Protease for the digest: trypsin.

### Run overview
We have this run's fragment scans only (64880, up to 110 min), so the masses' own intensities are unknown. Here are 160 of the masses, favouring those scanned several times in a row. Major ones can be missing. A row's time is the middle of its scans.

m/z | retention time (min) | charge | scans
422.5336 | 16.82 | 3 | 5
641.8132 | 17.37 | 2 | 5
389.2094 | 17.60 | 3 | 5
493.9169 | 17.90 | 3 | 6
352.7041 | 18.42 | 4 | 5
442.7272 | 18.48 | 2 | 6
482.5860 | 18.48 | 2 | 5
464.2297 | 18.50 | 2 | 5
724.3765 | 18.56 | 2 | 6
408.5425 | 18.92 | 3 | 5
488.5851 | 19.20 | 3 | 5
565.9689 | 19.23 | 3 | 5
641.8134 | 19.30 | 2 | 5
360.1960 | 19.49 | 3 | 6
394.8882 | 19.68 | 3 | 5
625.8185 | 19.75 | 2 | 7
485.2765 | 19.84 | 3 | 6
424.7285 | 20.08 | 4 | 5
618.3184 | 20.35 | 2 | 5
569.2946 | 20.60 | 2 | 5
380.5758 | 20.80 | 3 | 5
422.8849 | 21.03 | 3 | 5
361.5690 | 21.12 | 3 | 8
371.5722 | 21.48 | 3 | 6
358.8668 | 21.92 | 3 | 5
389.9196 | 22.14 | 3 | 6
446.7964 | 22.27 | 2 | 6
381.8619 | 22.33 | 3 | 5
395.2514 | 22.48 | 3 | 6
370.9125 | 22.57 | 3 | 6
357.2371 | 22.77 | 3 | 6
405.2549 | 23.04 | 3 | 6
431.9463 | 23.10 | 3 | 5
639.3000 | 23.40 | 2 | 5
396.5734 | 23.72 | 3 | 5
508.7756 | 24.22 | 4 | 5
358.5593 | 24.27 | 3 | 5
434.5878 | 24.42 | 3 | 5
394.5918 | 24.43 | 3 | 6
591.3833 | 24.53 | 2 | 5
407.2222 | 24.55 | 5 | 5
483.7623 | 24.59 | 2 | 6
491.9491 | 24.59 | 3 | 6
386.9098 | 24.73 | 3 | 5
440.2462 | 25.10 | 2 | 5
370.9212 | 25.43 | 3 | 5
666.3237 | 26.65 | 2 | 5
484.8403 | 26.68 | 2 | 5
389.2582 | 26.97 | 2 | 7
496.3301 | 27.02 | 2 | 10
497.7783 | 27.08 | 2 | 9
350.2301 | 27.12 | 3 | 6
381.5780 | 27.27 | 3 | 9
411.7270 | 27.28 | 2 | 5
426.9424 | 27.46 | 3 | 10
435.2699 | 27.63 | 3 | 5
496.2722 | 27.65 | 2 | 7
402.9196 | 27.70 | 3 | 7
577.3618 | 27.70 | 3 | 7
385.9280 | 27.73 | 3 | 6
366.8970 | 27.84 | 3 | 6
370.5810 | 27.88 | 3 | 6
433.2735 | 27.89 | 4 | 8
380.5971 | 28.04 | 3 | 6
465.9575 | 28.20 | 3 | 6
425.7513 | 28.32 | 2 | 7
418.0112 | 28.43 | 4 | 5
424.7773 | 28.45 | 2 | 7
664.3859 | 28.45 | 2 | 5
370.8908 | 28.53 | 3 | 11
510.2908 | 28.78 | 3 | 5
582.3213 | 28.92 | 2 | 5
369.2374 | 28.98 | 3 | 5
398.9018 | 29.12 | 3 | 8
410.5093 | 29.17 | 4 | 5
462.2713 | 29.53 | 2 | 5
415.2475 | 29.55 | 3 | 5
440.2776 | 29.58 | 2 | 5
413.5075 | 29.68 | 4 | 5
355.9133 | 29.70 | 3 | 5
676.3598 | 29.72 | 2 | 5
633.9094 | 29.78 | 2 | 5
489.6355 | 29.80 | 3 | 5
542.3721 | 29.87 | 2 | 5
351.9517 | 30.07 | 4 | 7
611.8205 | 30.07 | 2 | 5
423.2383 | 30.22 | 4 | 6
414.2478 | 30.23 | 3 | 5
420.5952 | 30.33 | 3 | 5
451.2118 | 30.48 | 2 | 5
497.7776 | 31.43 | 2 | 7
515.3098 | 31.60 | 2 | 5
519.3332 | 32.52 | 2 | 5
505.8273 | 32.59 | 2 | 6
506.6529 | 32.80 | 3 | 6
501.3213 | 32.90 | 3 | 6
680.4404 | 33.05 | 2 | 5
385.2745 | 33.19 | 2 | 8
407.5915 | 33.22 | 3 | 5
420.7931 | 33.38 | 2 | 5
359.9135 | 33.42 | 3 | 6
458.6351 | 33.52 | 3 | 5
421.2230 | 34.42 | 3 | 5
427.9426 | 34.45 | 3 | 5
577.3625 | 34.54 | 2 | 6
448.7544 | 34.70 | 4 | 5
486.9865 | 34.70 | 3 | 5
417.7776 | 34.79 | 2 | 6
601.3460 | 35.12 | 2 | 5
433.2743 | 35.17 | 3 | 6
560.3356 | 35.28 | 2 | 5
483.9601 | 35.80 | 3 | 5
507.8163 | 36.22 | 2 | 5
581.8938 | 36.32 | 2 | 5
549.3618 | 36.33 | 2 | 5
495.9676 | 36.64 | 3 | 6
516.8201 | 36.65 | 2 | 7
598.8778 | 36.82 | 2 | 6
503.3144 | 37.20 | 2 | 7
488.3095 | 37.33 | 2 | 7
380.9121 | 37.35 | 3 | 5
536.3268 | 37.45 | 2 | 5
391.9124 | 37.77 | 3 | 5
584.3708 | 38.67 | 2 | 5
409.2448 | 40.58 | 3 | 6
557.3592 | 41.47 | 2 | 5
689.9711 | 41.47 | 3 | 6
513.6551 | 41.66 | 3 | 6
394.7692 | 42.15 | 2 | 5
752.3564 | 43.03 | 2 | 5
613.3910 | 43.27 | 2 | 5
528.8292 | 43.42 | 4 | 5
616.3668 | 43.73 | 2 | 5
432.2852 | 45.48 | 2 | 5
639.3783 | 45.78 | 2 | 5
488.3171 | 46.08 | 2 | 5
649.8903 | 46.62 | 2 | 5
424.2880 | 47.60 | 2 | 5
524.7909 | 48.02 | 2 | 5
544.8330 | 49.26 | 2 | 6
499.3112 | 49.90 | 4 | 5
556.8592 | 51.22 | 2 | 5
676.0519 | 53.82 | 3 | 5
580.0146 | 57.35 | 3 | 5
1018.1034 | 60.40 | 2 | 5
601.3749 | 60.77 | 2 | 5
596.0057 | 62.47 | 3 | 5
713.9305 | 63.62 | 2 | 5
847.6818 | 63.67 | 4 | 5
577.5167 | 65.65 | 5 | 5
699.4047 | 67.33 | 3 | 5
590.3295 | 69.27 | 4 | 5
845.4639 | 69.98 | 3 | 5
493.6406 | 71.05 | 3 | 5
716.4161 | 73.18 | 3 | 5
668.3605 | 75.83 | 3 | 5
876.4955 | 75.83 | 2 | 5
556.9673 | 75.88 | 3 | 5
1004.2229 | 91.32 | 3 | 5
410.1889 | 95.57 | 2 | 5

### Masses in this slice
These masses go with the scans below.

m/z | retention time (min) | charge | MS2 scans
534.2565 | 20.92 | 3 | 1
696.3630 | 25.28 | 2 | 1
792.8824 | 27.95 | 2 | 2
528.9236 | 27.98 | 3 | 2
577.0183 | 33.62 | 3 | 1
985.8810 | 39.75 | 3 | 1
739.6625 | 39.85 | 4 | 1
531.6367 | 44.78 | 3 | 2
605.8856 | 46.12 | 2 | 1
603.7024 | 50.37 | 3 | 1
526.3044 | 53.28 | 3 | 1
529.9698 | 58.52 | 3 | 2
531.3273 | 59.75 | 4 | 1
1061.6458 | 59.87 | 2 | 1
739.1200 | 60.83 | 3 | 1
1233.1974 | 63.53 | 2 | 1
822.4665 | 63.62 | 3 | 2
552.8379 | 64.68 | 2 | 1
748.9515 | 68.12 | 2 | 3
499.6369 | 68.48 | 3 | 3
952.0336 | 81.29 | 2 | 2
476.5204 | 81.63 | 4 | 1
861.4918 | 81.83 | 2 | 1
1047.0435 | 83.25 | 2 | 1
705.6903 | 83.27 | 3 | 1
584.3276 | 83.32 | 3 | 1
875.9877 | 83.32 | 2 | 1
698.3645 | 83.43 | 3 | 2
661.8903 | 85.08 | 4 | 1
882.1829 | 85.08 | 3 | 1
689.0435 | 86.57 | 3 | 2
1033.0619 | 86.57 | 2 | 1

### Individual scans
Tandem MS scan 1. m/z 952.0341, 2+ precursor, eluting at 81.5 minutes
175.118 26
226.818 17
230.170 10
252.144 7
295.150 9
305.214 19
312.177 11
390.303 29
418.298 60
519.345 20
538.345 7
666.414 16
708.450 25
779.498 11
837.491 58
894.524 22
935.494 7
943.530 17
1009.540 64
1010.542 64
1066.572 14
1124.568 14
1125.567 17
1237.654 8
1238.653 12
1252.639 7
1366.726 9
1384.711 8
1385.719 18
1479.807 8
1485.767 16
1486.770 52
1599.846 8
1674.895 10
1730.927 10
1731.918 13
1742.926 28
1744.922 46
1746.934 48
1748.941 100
Assignments: 175.118 y1+; 295.150 y2-NH3+; 305.214 intact tag; 312.177 y2+; 390.303 a1+; 418.298 b1+; 519.345 b2+; 538.345 y4+; 666.414 b3+; 708.450 y6+; 779.498 b4+; 837.491 y7+; 894.524 b5+; 935.494 y8-NH3+; 1009.540 y9+; 1010.542 y9+ iso1; 1066.572 b7+; 1124.568 y10+; 1125.567 y10+ iso1; 1237.654 y11+; 1252.639 b9+; 1384.711 y12+; 1485.767 y13+
Sequence: (tmtpro)-ITFIDGDEGILLHR (high, 99%)

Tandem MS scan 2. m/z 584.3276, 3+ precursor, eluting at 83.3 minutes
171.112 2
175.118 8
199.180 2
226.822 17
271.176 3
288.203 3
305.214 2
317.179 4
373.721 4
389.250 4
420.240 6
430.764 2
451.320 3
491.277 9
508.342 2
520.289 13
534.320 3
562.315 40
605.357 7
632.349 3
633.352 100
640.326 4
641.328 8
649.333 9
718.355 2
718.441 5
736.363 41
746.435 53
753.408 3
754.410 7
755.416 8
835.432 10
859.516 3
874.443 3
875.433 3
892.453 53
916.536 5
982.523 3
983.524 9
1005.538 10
Assignments: 171.112 int LG; 175.118 y1+; 271.176 y2-NH3+; 288.203 y2+; 305.214 intact tag; 389.250 y3+; 420.240 b1+; 491.277 b2+; 520.289 y4+; 534.320 a3+; 562.315 b3+; 605.357 a4+; 633.352 b4+; 649.333 y5+; 718.355 y6-H2O+; 718.441 a5+; 736.363 y6+; 746.435 b5+; 835.432 y7+; 859.516 b6+; 874.443 y8-H2O+; 875.433 y8-NH3+; 892.453 y8+; 916.536 b7+; 1005.538 y9+
Sequence: (tmtpro)-DAAALLGVSEMTIR (high, 99%)

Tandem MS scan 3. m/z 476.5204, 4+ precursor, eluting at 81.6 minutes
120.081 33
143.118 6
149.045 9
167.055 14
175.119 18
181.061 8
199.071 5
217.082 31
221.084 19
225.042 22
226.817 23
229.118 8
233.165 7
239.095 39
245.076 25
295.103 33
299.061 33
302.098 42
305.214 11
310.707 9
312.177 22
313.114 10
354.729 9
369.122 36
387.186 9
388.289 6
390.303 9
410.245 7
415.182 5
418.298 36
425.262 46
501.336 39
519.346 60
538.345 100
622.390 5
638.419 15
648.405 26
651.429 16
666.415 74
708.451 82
Same neutral mass as scan 1, in a different charge state and at about the same time. Recurring here: scan 1's b1+, b2+, b3+, y1+, y2+, y4+ and y6+.
Assignments: 120.081 Imm-F; 175.119 y1+; 217.082 int DE-CO; 229.118 int ID; 245.076 int DE; 302.098 int GDE; 305.214 intact tag; 312.177 y2+; 354.729 y6++; 390.303 a1+; 410.245 y7-H2O++; 415.182 int DEGI; 418.298 b1+; 425.262 y3+; 501.336 b2-H2O+; 519.346 b2+; 538.345 y4+; 638.419 a3+; 648.405 b3-H2O+; 651.429 y5+; 666.415 b3+; 708.451 y6+
Sequence: (tmtpro)-ITFIDGDEGILLHR (high, 99%)

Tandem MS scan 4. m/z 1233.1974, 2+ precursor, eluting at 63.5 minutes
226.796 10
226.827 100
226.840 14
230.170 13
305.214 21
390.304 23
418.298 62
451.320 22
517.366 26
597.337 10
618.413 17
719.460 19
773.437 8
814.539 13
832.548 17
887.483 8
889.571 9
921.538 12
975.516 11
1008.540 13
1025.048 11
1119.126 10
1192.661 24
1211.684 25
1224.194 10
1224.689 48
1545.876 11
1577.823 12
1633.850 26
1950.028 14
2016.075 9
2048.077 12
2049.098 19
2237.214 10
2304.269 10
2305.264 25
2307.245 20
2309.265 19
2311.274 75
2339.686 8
Assignments: 305.214 intact tag; 390.304 a1+; 418.298 b1+; 451.320 y1+; 517.366 b2+; 618.413 b3+; 719.460 b4+; 814.539 b5-H2O+; 832.548 b5+; 889.571 b6+; 921.538 y5+; 1192.661 y7+; 1224.194 precursor-H2O++; 1224.689 precursor-NH3++; 1633.850 y12+; 2048.077 y16+
Sequence: (tmtpro)-IVTTLGPATDRDNNLEK(tmtpro) (high, 99%)

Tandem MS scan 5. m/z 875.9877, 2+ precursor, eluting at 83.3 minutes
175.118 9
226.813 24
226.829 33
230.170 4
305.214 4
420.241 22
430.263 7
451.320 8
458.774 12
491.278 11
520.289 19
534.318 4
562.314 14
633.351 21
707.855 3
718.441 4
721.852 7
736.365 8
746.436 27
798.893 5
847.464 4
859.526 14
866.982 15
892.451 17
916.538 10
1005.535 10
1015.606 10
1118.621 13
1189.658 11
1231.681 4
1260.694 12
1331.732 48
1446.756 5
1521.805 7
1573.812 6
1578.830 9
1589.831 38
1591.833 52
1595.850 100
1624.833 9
Same neutral mass as scan 2, in a different charge state and at about the same time. Shared peaks include that scan's b5+, b6+, b7+, y1+, y4+, y6+, y8+ and y9+.
Assignments: 175.118 y1+; 305.214 intact tag; 420.241 b1+; 491.278 b2+; 520.289 y4+; 534.318 a3+; 562.314 b3+; 633.351 b4+; 718.441 a5+; 736.365 y6+; 746.436 b5+; 859.526 b6+; 866.982 precursor-H2O++; 892.451 y8+; 916.538 b7+; 1005.535 y9+; 1015.606 b8+; 1118.621 y10+; 1189.658 y11+; 1231.681 b10+; 1260.694 y12+; 1331.732 y13+
Sequence: (tmtpro)-DAAALLGVSEMTIR (high, 99%)

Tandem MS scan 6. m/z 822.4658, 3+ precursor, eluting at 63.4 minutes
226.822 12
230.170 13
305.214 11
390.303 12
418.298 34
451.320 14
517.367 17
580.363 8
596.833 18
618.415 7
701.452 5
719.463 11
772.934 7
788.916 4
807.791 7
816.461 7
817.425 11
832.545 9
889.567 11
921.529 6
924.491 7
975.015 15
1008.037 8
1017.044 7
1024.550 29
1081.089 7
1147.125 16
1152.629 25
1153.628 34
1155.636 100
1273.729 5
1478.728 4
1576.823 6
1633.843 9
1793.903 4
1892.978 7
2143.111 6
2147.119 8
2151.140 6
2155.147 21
The same neutral mass as scan 4, at another charge and at about the same time. Shared peaks include scan 4's b2+, b3+, b4+, b5+, b6+, y1+, y5+ and y12+.
Assignments: 305.214 intact tag; 390.303 a1+; 418.298 b1+; 451.320 y1+; 517.367 b2+; 580.363 y2+; 596.833 y7++; 618.415 b3+; 701.452 b4-H2O+; 719.463 b4+; 772.934 b12++; 788.916 y11++; 816.461 precursor-H2O+++; 817.425 y12++; 832.545 b5+; 889.567 b6+; 921.529 y5+; 924.491 y14++; 975.015 y15++; 1008.037 b16++; 1024.550 y16++; 1273.729 b10+; 1576.823 y11+; 1633.843 y12+
Sequence: (tmtpro)-IVTTLGPATDRDNNLEK(tmtpro) (high, 99%)

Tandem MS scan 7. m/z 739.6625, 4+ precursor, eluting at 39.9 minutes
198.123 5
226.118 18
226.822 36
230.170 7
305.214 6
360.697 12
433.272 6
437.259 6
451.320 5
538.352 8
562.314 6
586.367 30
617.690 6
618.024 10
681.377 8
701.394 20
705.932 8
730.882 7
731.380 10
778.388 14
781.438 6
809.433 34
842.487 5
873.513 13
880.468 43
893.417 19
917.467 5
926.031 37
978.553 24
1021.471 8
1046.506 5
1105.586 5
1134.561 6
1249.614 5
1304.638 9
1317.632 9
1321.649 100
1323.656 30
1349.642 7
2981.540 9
Assignments: 305.214 intact tag; 451.320 y1+; 538.352 y2+; 562.314 b3-H2O+; 617.690 y12+++; 618.024 y12+++ iso1; 681.377 b4+; 705.932 y7++; 781.438 a6+; 809.433 b6+; 873.513 int PASNAK(tmtpro); 880.468 b7+; 926.031 y12++; 978.553 y6+; 1105.586 b9+
Sequence: (tmtpro)-STSTGAAPQPASNAK(tmtpro)PNTQSK(tmtpro) (fairly high, 90%)

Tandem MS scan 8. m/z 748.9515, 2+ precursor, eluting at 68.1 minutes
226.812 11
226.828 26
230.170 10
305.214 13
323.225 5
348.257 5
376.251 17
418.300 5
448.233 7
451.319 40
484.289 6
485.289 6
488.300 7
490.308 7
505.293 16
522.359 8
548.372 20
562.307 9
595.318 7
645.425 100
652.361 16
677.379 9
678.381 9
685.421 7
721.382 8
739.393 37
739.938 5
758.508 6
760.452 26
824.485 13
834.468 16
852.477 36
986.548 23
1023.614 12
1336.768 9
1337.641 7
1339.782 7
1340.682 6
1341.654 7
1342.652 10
Assignments: 305.214 intact tag; 348.257 a1+; 376.251 b1+; 451.319 y1+; 505.293 b2+; 548.372 y2+; 645.425 y3+; 652.361 b3+; 721.382 b4-H2O+; 739.393 b4+; 758.508 y4+; 824.485 a5+; 834.468 b5-H2O+; 852.477 b5+
Sequence: (tmtpro)-AEFSLPPK(tmtpro) (high, 99%)
Probable co-eluting peptide: (tmtpro)-LAVGDPEHVPAGIYAK(tmtpro) [z=3] - 522.359 y2+; 685.421 y3+; 760.452 b5+; 986.548 b7+; 1023.614 y7+

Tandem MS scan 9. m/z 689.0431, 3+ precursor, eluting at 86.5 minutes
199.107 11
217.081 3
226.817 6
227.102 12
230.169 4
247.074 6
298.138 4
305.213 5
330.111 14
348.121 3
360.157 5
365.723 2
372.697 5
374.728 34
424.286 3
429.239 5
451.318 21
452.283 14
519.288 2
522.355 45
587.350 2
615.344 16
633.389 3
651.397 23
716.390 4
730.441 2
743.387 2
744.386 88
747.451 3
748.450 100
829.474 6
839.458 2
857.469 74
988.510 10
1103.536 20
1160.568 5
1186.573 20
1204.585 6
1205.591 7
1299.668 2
Assignments: 199.107 int PE-CO; 217.081 int DT; 227.102 int PE; 247.074 int MD; 298.138 int PEA; 305.213 intact tag; 330.111 int MDT-H2O; 348.121 int MDT; 360.157 int IMD; 365.723 y4-H2O++; 374.728 y4++; 424.286 a1+; 451.318 y1+; 452.283 b1+; 522.355 y2+; 587.350 a2+; 615.344 b2+; 633.389 y3-H2O+; 651.397 y3+; 716.390 a3+; 730.441 y4-H2O+; 744.386 b3+; 748.450 y4+; 829.474 a4+; 839.458 b4-H2O+; 857.469 b4+; 988.510 b5+; 1103.536 b6+; 1186.573 b7-H2O+; 1204.585 b7+; 1205.591 b7+ iso1; 1299.668 b8-H2O+
Sequence: (tmtpro)-FYEIMDTIPEAK(tmtpro) (high, 99%)

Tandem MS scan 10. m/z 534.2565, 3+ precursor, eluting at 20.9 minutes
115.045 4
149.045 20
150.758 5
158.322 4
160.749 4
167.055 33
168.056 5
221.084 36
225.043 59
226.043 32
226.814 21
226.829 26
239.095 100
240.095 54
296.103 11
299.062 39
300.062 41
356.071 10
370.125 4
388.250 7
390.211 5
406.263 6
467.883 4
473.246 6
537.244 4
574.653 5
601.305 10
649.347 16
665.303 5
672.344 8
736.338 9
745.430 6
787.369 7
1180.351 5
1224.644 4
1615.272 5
Assignments: 390.211 y3+; 406.263 b1+; 473.246 y4-CH4SO+; 537.244 y4+; 601.305 y5-CH4SO+; 649.347 b3+; 665.303 y5+; 672.344 y6-CH4SO+; 736.338 y6+; 787.369 y7-CH4SO+
Sequence: (tmtpro)-TQDTDAQM(ox)QSR (fairly high, 90%)

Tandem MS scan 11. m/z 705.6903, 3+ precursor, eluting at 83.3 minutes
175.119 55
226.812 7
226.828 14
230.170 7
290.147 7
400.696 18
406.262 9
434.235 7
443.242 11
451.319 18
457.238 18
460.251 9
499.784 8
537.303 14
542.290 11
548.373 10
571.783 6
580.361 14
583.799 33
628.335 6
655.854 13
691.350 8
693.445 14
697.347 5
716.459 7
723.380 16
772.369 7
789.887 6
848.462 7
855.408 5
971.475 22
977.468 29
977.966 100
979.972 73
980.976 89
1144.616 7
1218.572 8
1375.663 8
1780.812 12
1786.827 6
Assignments: 175.119 y1+; 290.147 y2+; 406.262 b1+; 460.251 y4+; 537.303 b2+; 723.380 b3+; 789.887 y15++; 848.462 y8+; 855.408 y16++; 1144.616 y12+; 1375.663 y14-NH3+
Sequence: (tmtpro)-TMWPEAGAPGAFIAVDR plus a sodium ion in place of a proton (+21.982 Da), site not determined (fairly high, 90%)

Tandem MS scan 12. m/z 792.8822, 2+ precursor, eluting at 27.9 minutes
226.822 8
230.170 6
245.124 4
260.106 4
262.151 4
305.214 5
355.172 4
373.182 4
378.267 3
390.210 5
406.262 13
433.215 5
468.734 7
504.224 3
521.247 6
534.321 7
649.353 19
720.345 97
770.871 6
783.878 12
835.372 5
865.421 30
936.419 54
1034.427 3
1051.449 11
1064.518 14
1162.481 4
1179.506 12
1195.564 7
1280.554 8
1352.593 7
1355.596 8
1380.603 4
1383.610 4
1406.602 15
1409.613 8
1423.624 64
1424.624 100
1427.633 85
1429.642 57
Relative to scan 10, the neutral mass is about 16.00 Da lighter. Recurring here: that scan's b1+, b3+ and y3+. Moved by the same mass: that scan's y4+ to 521.247, y6+ to 720.345.
Assignments: 245.124 y2-NH3+; 260.106 int QM; 262.151 y2+; 305.214 intact tag; 373.182 y3-NH3+; 378.267 a1+; 390.210 y3+; 406.262 b1+; 504.224 y4-NH3+; 521.247 y4+; 534.321 b2+; 649.353 b3+; 720.345 y6+; 783.878 precursor-H2O++; 835.372 y7+; 865.421 b5+; 936.419 y8+; 1034.427 y9-NH3+; 1051.449 y9+; 1064.518 b7+; 1162.481 y10-NH3+; 1179.506 y10+; 1195.564 b8+
Sequence: (tmtpro)-TQDTDAQMQSR (high, 99%)

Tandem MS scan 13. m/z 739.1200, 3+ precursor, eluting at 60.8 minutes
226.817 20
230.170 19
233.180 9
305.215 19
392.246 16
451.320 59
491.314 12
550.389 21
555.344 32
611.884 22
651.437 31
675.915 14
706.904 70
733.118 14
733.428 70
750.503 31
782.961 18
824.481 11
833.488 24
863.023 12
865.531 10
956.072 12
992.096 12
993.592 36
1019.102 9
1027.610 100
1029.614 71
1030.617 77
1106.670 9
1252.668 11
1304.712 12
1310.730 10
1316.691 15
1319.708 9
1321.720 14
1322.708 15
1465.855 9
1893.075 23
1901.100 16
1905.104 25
Assignments: 305.215 intact tag; 392.246 b1+; 451.320 y1+; 491.314 b2+; 550.389 y2+; 555.344 b5++; 611.884 b6++; 651.437 y3+; 675.915 b8++; 733.118 precursor-H2O+++; 733.428 b9++; 750.503 y4+; 782.961 b10++; 824.481 b11-H2O++; 833.488 b11++; 863.023 y11++; 865.531 y5+; 993.592 y7+; 1106.670 y8+; 1465.855 b9+
Sequence: (tmtpro)-SVGK(tmtpro)EIGADVTVK(tmtpro) (high, 99%)

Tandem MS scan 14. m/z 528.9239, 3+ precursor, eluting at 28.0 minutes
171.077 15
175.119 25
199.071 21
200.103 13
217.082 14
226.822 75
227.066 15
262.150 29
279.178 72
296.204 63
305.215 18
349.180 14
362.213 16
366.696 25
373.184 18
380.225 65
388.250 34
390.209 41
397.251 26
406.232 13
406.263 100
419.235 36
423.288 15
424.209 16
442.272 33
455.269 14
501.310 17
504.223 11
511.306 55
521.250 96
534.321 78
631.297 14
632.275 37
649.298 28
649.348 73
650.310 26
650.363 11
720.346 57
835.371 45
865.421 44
The same neutral mass as scan 12, at another charge and at about the same time. Recurring here: that scan's b2+, b3+, b5+, y2+, y3+, y4+, y6+ and y7+.
Assignments: 175.119 y1+; 199.071 int DT-H2O; 200.103 int AQ; 217.082 int DT; 262.150 y2+; 305.215 intact tag; 373.184 y3-NH3+; 390.209 y3+; 406.263 b1+; 504.223 y4-NH3+; 521.250 y4+; 534.321 b2+; 631.297 y5-H2O+; 649.348 b3+; 720.346 y6+; 835.371 y7+; 865.421 b5+
Sequence: (tmtpro)-TQDTDAQMQSR (high, 99%)

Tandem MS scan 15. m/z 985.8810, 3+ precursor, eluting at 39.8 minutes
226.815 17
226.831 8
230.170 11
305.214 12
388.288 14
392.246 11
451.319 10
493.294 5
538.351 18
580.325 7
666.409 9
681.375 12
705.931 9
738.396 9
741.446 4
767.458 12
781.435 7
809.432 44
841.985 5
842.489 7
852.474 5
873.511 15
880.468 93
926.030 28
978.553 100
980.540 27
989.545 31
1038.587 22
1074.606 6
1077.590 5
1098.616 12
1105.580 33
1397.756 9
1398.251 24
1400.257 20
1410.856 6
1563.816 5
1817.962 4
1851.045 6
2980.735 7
Same neutral mass as scan 7, in a different charge state and at about the same time. Shared peaks include that scan's b6+, b7+, b9+, y1+, y2+, y6+, y7++ and y12++.
Assignments: 305.214 intact tag; 392.246 b1+; 451.319 y1+; 493.294 b2+; 538.351 y2+; 580.325 b3+; 666.409 y3+; 681.375 b4+; 705.931 y7++; 738.396 b5+; 741.446 y8++; 767.458 y4+; 781.435 a6+; 809.432 b6+; 841.985 y10++; 842.489 y10++ iso1; 852.474 a7+; 873.511 int PASNAK(tmtpro); 880.468 b7+; 926.030 y12++; 978.553 y6+; 980.540 b15-H2O++; 989.545 b15++; 1038.587 y14++; 1077.590 a9+; 1105.580 b9+; 1410.856 y7+; 1851.045 y12+
Sequence: (tmtpro)-STSTGAAPQPASNAK(tmtpro)PNTQSK(tmtpro) (high, 99%)

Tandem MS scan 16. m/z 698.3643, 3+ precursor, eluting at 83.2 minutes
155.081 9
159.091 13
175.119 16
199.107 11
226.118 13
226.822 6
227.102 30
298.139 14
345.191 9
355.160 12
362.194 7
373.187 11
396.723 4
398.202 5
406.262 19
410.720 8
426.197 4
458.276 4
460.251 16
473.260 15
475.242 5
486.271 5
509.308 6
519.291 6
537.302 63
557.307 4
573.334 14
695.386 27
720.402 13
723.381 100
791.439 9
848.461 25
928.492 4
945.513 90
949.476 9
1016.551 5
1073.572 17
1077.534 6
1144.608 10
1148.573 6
Against scan 11, the neutral mass is about 21.98 Da lighter. The peaks in common include scan 11's b1+, b2+, b3+, y1+, y4+, y8+ and y12+.
Assignments: 155.081 int PG; 159.091 Imm-W; 175.119 y1+; 199.107 int PE-CO; 226.118 int GAP; 227.102 int PE; 298.139 int PEA; 355.160 int PEAG; 373.187 int PGAF; 406.262 b1+; 426.197 int PEAGA; 460.251 y4+; 473.260 y9++; 486.271 int PGAFI; 509.308 a2+; 519.291 b2-H2O+; 537.302 b2+; 557.307 int PGAFIA; 573.334 y5+; 695.386 a3+; 720.402 y6+; 723.381 b3+; 791.439 y7+; 848.461 y8+; 928.492 y9-NH3+; 945.513 y9+; 949.476 b5+; 1016.551 y10+; 1073.572 y11+; 1077.534 b7+; 1144.608 y12+; 1148.573 b8+
Sequence: (tmtpro)-TMWPEAGAPGAFIAVDR (high, 99%)

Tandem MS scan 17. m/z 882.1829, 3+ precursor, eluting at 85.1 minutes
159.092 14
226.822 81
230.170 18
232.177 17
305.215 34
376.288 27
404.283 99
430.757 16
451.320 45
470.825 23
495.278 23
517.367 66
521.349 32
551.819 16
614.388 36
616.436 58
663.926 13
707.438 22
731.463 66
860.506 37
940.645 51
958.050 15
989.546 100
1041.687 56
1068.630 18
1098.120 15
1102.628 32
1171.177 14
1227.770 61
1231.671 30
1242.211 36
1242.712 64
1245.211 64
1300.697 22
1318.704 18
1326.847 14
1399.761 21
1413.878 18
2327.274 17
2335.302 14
Assignments: 159.092 Imm-W; 305.215 intact tag; 376.288 a1+; 404.283 b1+; 451.320 y1+; 470.825 y3++; 517.367 b2+; 521.349 y4++; 614.388 y5++; 616.436 b3+; 663.926 y6++; 707.438 y7++; 731.463 b4+; 860.506 b5+; 940.645 y3+; 989.546 b6+; 1041.687 y4+; 1102.628 b7+; 1227.770 y5+; 1231.671 b8+; 1300.697 b9-H2O+; 1318.704 b9+; 1326.847 y6+; 1399.761 b10-H2O+; 1413.878 y7+
Sequence: (tmtpro)-VIVDEELESVWTGK(tmtpro)K(tmtpro) (high, 99%)

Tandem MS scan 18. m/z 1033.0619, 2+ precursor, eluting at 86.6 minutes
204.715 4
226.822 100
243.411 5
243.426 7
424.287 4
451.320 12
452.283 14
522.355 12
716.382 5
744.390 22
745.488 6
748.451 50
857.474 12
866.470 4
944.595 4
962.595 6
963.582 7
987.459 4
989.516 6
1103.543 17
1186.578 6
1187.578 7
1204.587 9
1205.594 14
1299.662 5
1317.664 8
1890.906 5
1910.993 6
Same neutral mass as scan 9, at another charge and at about the same time. Shared peaks include scan 9's b1+, b3+, b4+, b6+, b7+, y1+, y2+ and y4+.
Assignments: 424.287 a1+; 451.320 y1+; 452.283 b1+; 522.355 y2+; 744.390 b3+; 748.451 y4+; 857.474 b4+; 962.595 y6+; 1103.543 b6+; 1186.578 b7-H2O+; 1187.578 b7-H2O+ iso1; 1204.587 b7+; 1299.662 b8-H2O+; 1317.664 b8+
Sequence: (tmtpro)-FYEIMDTIPEAK(tmtpro) (high, 99%)

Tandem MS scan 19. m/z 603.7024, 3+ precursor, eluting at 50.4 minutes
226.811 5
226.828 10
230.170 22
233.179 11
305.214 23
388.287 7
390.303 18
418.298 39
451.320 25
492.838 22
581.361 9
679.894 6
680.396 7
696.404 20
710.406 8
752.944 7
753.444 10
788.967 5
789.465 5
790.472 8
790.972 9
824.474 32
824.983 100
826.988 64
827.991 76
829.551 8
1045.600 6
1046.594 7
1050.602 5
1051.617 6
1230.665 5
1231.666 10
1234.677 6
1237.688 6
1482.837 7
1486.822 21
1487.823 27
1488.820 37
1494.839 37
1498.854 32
Assignments: 305.214 intact tag; 390.303 a1+; 418.298 b1+; 451.320 y1+; 492.838 y3++; 581.361 b2+; 679.894 b6++; 680.396 b6++ iso1; 696.404 y6++; 710.406 b3+
Sequence: (tmtpro)-IYEDTK(tmtpro)K(tmtpro) (high, 99%)

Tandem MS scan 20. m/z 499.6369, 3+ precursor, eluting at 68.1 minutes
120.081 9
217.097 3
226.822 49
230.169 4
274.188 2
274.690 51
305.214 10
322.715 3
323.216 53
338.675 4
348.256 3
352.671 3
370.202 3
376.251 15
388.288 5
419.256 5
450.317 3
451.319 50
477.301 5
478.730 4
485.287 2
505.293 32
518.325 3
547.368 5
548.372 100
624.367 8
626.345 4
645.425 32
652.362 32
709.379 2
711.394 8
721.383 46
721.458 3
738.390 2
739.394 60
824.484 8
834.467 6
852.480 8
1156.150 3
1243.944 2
The same neutral mass as scan 8, in a different charge state and at about the same time. Recurring here: scan 8's b1+, b2+, b3+, b4+, b5+, y1+, y2+ and y3+.
Assignments: 120.081 Imm-F; 274.690 y2++; 305.214 intact tag; 323.216 y3++; 348.256 a1+; 376.251 b1+; 451.319 y1+; 477.301 a2+; 505.293 b2+; 548.372 y2+; 624.367 a3+; 645.425 y3+; 652.362 b3+; 711.394 a4+; 721.383 b4-H2O+; 739.394 b4+; 824.484 a5+; 834.467 b5-H2O+; 852.480 b5+
Sequence: (tmtpro)-AEFSLPPK(tmtpro) (high, 99%)

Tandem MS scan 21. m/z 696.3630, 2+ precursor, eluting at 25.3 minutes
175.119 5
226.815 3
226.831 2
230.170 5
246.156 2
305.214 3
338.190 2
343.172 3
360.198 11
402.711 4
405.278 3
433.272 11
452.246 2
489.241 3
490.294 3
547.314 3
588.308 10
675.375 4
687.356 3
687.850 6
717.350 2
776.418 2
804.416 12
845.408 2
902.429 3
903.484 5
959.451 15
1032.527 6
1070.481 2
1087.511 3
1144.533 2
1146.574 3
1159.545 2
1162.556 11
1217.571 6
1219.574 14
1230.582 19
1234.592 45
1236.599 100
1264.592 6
Assignments: 175.119 y1+; 246.156 y2+; 305.214 intact tag; 343.172 y3-NH3+; 360.198 y3+; 405.278 a1+; 433.272 b1+; 489.241 y4+; 490.294 b2+; 547.314 b3+; 588.308 y5+; 675.375 b4+; 687.356 precursor-H2O++; 687.850 precursor-NH3++; 717.350 y6+; 776.418 a5+; 804.416 b5+; 845.408 y7+; 902.429 y8+; 903.484 b6+; 959.451 y9+; 1032.527 b7+; 1146.574 b8+
Sequence: (tmtpro)-QGGQEVENAR (high, 99%)

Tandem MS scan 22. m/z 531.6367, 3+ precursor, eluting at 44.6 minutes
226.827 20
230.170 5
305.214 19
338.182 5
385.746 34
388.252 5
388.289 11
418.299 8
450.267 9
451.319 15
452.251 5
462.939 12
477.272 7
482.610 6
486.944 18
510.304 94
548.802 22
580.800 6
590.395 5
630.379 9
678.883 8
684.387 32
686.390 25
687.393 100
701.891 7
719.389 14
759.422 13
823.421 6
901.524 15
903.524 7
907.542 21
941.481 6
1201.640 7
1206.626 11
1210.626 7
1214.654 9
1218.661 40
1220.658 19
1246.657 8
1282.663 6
Assignments: 305.214 intact tag; 385.746 y3++; 450.267 y4++; 451.319 y1+; 452.251 b1+; 510.304 precursor-CH4SO+++; 590.395 y2-NH3+; 630.379 b3-CH4SO+; 759.422 b4-CH4SO+; 823.421 b4+
Sequence: (tmtpro)-M(ox)LEEYRK(tmtpro) (fairly high, 90%)

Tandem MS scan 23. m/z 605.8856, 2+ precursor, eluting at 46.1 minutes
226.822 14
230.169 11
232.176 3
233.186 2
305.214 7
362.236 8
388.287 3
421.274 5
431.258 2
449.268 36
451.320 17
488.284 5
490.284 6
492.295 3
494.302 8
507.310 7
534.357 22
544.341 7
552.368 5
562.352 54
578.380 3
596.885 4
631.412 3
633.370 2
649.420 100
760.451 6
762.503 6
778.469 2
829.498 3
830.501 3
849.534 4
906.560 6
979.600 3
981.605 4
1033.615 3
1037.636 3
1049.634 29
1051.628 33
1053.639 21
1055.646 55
Assignments: no ion series assigned
Sequence: unassigned

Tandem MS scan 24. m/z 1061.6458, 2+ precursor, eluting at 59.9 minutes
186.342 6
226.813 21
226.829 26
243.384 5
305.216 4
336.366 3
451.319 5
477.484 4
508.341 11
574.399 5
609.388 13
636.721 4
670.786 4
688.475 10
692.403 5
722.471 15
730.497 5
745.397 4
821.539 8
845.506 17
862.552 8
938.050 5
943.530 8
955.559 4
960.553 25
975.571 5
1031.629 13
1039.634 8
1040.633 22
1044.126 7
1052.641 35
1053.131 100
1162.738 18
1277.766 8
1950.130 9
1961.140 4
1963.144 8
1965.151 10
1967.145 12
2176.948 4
Assignments: 305.216 intact tag; 451.319 y1+; 508.341 y2+; 574.399 b2+; 609.388 y3+; 692.403 b9-NH3++; 722.471 y4+; 730.497 b3+; 821.539 y5+; 943.530 b5-NH3+; 960.553 b5+; 1052.641 precursor-H2O++; 1053.131 precursor-NH3++; 1162.738 y8+; 1277.766 y9+
Sequence: (tmtpro)-IRRDDEVIVLTGK(tmtpro) (high, 99%)

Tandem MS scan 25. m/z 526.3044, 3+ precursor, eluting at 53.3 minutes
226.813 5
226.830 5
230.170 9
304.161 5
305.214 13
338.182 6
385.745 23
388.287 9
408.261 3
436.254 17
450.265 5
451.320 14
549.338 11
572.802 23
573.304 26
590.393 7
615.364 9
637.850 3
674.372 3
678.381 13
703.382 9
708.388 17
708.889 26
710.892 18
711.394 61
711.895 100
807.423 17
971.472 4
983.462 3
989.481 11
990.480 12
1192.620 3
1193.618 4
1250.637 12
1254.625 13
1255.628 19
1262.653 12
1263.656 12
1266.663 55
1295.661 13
Compared with scan 22, the neutral mass is about 16.00 Da lighter. Shared peaks include scan 22's y1+, y3++ and y4++. Shifted by that mass: scan 22's b1+ to 436.254, b4+ to 807.423.
Assignments: 305.214 intact tag; 385.745 y3++; 408.261 a1+; 436.254 b1+; 450.265 y4++; 451.320 y1+; 549.338 b2+; 590.393 y2-NH3+; 678.381 b3+; 807.423 b4+
Sequence: (tmtpro)-MLEEYRK(tmtpro) (high, 99%)

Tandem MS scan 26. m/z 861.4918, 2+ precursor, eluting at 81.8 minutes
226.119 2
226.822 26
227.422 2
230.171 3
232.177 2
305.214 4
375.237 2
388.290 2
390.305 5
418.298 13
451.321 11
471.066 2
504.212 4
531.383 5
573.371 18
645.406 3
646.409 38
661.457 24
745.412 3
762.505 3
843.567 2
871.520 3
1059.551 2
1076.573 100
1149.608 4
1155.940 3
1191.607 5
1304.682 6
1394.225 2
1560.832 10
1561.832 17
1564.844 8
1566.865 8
Assignments: 226.119 int PQ; 305.214 intact tag; 375.237 y3+; 390.305 a1+; 418.298 b1+; 504.212 int DPQY; 531.383 b2+; 573.371 y5+; 646.409 b3+; 871.520 b5+; 1059.551 y9-NH3+; 1076.573 y9+; 1149.608 b7+; 1191.607 y10+; 1304.682 y11+
Sequence: (tmtpro)-LLDPQYDVVSLR (fairly high, 90%) / (tmtpro)-LLDPQYDVVSIR (very low, 5%)
These differ only by I and L, which have the same mass.

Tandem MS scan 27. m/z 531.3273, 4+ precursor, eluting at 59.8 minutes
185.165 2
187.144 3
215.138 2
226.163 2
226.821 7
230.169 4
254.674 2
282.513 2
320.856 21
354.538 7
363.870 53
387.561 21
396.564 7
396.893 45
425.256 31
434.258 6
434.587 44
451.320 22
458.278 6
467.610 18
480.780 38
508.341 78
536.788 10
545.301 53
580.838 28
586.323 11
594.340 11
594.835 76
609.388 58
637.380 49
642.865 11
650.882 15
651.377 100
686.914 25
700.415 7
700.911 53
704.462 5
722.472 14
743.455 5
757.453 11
Same neutral mass as scan 24, in a different charge state and at about the same time. Shared peaks include that scan's y1+, y2+, y3+ and y4+.
Assignments: 187.144 int LT-CO; 215.138 int LT; 226.163 y1++; 254.674 y2++; 282.513 b4+++; 320.856 b5+++; 363.870 b6+++; 396.893 b7+++; 434.587 b8+++; 451.320 y1+; 467.610 b9+++; 480.780 b5++; 508.341 y2+; 536.788 b6-NH3++; 545.301 b6++; 586.323 b7-NH3++; 594.835 b7++; 609.388 y3+; 642.865 b8-NH3++; 651.377 b8++; 700.911 b9++; 704.462 y4-H2O+; 722.472 y4+; 757.453 b10++
Sequence: (tmtpro)-IRRDDEVIVLTGK(tmtpro) (high, 99%)

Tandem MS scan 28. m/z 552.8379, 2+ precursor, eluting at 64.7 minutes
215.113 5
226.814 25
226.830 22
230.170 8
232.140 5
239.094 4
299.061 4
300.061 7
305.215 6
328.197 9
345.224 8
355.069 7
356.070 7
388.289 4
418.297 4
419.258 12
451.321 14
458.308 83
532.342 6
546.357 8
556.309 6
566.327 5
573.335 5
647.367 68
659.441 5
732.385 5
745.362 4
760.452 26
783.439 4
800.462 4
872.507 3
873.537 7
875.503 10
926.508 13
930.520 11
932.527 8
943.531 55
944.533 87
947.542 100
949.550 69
Assignments: 215.113 y2-NH3+; 232.140 y2+; 305.215 intact tag; 328.197 y3-NH3+; 345.224 y3+; 419.258 b1+; 458.308 y4+; 532.342 b2+; 556.309 y5-NH3+; 573.335 y5+; 647.367 b3+; 760.452 b4+; 873.537 b5+
Sequence: (tmtpro)-NLDILGR (high, 99%)

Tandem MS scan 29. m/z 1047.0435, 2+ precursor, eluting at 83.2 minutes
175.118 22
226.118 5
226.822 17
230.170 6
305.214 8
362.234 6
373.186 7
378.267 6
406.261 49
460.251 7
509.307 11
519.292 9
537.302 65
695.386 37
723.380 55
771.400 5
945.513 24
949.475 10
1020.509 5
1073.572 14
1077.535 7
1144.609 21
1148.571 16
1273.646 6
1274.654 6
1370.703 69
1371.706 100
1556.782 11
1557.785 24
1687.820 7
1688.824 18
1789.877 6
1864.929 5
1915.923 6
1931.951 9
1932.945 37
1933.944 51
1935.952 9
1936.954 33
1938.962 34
The same neutral mass as scan 16, in a different charge state and at about the same time. Shared peaks include scan 16's b5+, b7+, b8+, y1+, y4+, y9+, y11+ and y12+.
Assignments: 175.118 y1+; 226.118 int GAP; 305.214 intact tag; 373.186 int PGAF; 378.267 a1+; 406.261 b1+; 460.251 y4+; 509.307 a2+; 519.292 b2-H2O+; 537.302 b2+; 695.386 a3+; 723.380 b3+; 945.513 y9+; 949.475 b5+; 1020.509 b6+; 1073.572 y11+; 1077.535 b7+; 1144.609 y12+; 1148.571 b8+; 1273.646 y13+; 1274.654 y13+ iso1; 1370.703 y14+; 1371.706 y14+ iso1; 1556.782 y15+; 1687.820 y16+
Sequence: (tmtpro)-TMWPEAGAPGAFIAVDR (high, 99%)

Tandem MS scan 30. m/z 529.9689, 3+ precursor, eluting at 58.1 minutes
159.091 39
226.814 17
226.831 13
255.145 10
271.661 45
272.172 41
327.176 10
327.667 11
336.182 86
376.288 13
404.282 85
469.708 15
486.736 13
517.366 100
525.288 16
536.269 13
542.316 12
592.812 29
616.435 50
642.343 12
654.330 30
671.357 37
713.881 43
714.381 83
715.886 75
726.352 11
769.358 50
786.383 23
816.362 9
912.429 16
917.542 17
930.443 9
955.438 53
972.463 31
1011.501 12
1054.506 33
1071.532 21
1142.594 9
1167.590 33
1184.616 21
Assignments: 159.091 Imm-W; 255.145 y2-NH3+; 271.661 y4++; 272.172 y2+; 327.176 y5-H2O++; 327.667 y5-NH3++; 336.182 y5++; 376.288 a1+; 404.282 b1+; 486.736 y7++; 517.366 b2+; 525.288 y4-NH3+; 536.269 y8++; 542.316 y4+; 592.812 y9++; 616.435 b3+; 654.330 y5-NH3+; 671.357 y5+; 769.358 y6-NH3+; 786.383 y6+; 917.542 b5+; 955.438 y7-NH3+; 972.463 y7+; 1054.506 y8-NH3+; 1071.532 y8+; 1167.590 y9-NH3+; 1184.616 y9+
Sequence: (tmtpro)-VIVWDENRPR (high, 99%)

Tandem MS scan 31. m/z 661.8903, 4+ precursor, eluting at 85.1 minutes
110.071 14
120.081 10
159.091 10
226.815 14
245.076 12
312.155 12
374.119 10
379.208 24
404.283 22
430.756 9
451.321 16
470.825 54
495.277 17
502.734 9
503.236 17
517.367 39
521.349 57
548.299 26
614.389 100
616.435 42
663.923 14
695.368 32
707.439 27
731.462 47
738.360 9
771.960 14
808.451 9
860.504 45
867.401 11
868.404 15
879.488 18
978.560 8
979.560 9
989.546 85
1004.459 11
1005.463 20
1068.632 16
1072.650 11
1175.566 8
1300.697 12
Same neutral mass as scan 17, at another charge and at about the same time. The peaks in common include that scan's b5+, b6+, y1+, y3++, y4++, y5++, y6++ and y7++.
Assignments: 159.091 Imm-W; 245.076 int DE; 374.119 int DEE; 404.283 b1+; 451.321 y1+; 470.825 y3++; 517.367 b2+; 521.349 y4++; 614.389 y5++; 616.435 b3+; 663.923 y6++; 707.439 y7++; 731.462 b4+; 771.960 y8++; 860.504 b5+; 989.546 b6+; 1300.697 b9-H2O+
Sequence: (tmtpro)-VIVDEELESVWTGK(tmtpro)K(tmtpro) (high, 99%)

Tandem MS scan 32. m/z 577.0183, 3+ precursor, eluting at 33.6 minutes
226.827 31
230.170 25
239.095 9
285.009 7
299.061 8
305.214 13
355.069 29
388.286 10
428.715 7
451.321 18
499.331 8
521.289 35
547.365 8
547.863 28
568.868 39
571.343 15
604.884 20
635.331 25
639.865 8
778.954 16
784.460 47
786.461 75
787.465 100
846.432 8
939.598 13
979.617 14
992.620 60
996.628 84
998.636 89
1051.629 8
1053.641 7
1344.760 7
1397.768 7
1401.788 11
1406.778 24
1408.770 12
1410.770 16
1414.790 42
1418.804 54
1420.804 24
Assignments: 305.214 intact tag; 451.321 y1+; 499.331 y3++; 521.289 b2+; 547.863 y4++; 571.343 precursor-NH3+++; 604.884 y5++; 635.331 b3+; 639.865 b6++; 846.432 b5+
Sequence: (tmtpro)-TDNPNK(tmtpro)K(tmtpro) (high, 99%)

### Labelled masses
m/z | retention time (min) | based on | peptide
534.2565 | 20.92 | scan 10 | (tmtpro)-TQDTDAQM(ox)QSR
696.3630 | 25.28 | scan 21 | (tmtpro)-QGGQEVENAR
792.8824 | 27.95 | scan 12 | (tmtpro)-TQDTDAQMQSR
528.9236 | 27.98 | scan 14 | (tmtpro)-TQDTDAQMQSR
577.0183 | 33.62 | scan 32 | (tmtpro)-TDNPNK(tmtpro)K(tmtpro)
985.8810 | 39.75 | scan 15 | (tmtpro)-STSTGAAPQPASNAK(tmtpro)PNTQSK(tmtpro)
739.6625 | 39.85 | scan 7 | (tmtpro)-STSTGAAPQPASNAK(tmtpro)PNTQSK(tmtpro)
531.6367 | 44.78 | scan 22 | (tmtpro)-M(ox)LEEYRK(tmtpro)
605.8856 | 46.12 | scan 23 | unknown
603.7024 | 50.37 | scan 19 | (tmtpro)-IYEDTK(tmtpro)K(tmtpro)
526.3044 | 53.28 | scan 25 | (tmtpro)-MLEEYRK(tmtpro)
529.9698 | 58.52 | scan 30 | (tmtpro)-VIVWDENRPR
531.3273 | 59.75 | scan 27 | (tmtpro)-IRRDDEVIVLTGK(tmtpro)
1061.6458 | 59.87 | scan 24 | (tmtpro)-IRRDDEVIVLTGK(tmtpro)
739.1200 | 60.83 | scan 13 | (tmtpro)-SVGK(tmtpro)EIGADVTVK(tmtpro)
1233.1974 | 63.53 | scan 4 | (tmtpro)-IVTTLGPATDRDNNLEK(tmtpro)
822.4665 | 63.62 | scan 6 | (tmtpro)-IVTTLGPATDRDNNLEK(tmtpro)
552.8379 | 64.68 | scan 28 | (tmtpro)-NLDILGR
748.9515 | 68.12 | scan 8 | (tmtpro)-AEFSLPPK(tmtpro)
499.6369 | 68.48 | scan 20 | (tmtpro)-AEFSLPPK(tmtpro)
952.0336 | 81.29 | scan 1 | (tmtpro)-ITFIDGDEGILLHR
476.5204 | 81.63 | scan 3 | (tmtpro)-ITFIDGDEGILLHR
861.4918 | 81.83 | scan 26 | (tmtpro)-LLDPQYDVVSLR
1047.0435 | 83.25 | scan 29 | (tmtpro)-TMWPEAGAPGAFIAVDR
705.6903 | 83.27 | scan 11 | (tmtpro)-TMWPEAGAPGAFIAVDR plus a sodium ion in place of a proton (+21.982 Da), site not determined
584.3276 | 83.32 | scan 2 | (tmtpro)-DAAALLGVSEMTIR
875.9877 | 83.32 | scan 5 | (tmtpro)-DAAALLGVSEMTIR
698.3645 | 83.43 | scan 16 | (tmtpro)-TMWPEAGAPGAFIAVDR
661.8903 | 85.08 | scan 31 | (tmtpro)-VIVDEELESVWTGK(tmtpro)K(tmtpro)
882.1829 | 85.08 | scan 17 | (tmtpro)-VIVDEELESVWTGK(tmtpro)K(tmtpro)
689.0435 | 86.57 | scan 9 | (tmtpro)-FYEIMDTIPEAK(tmtpro)
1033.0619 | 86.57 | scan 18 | (tmtpro)-FYEIMDTIPEAK(tmtpro)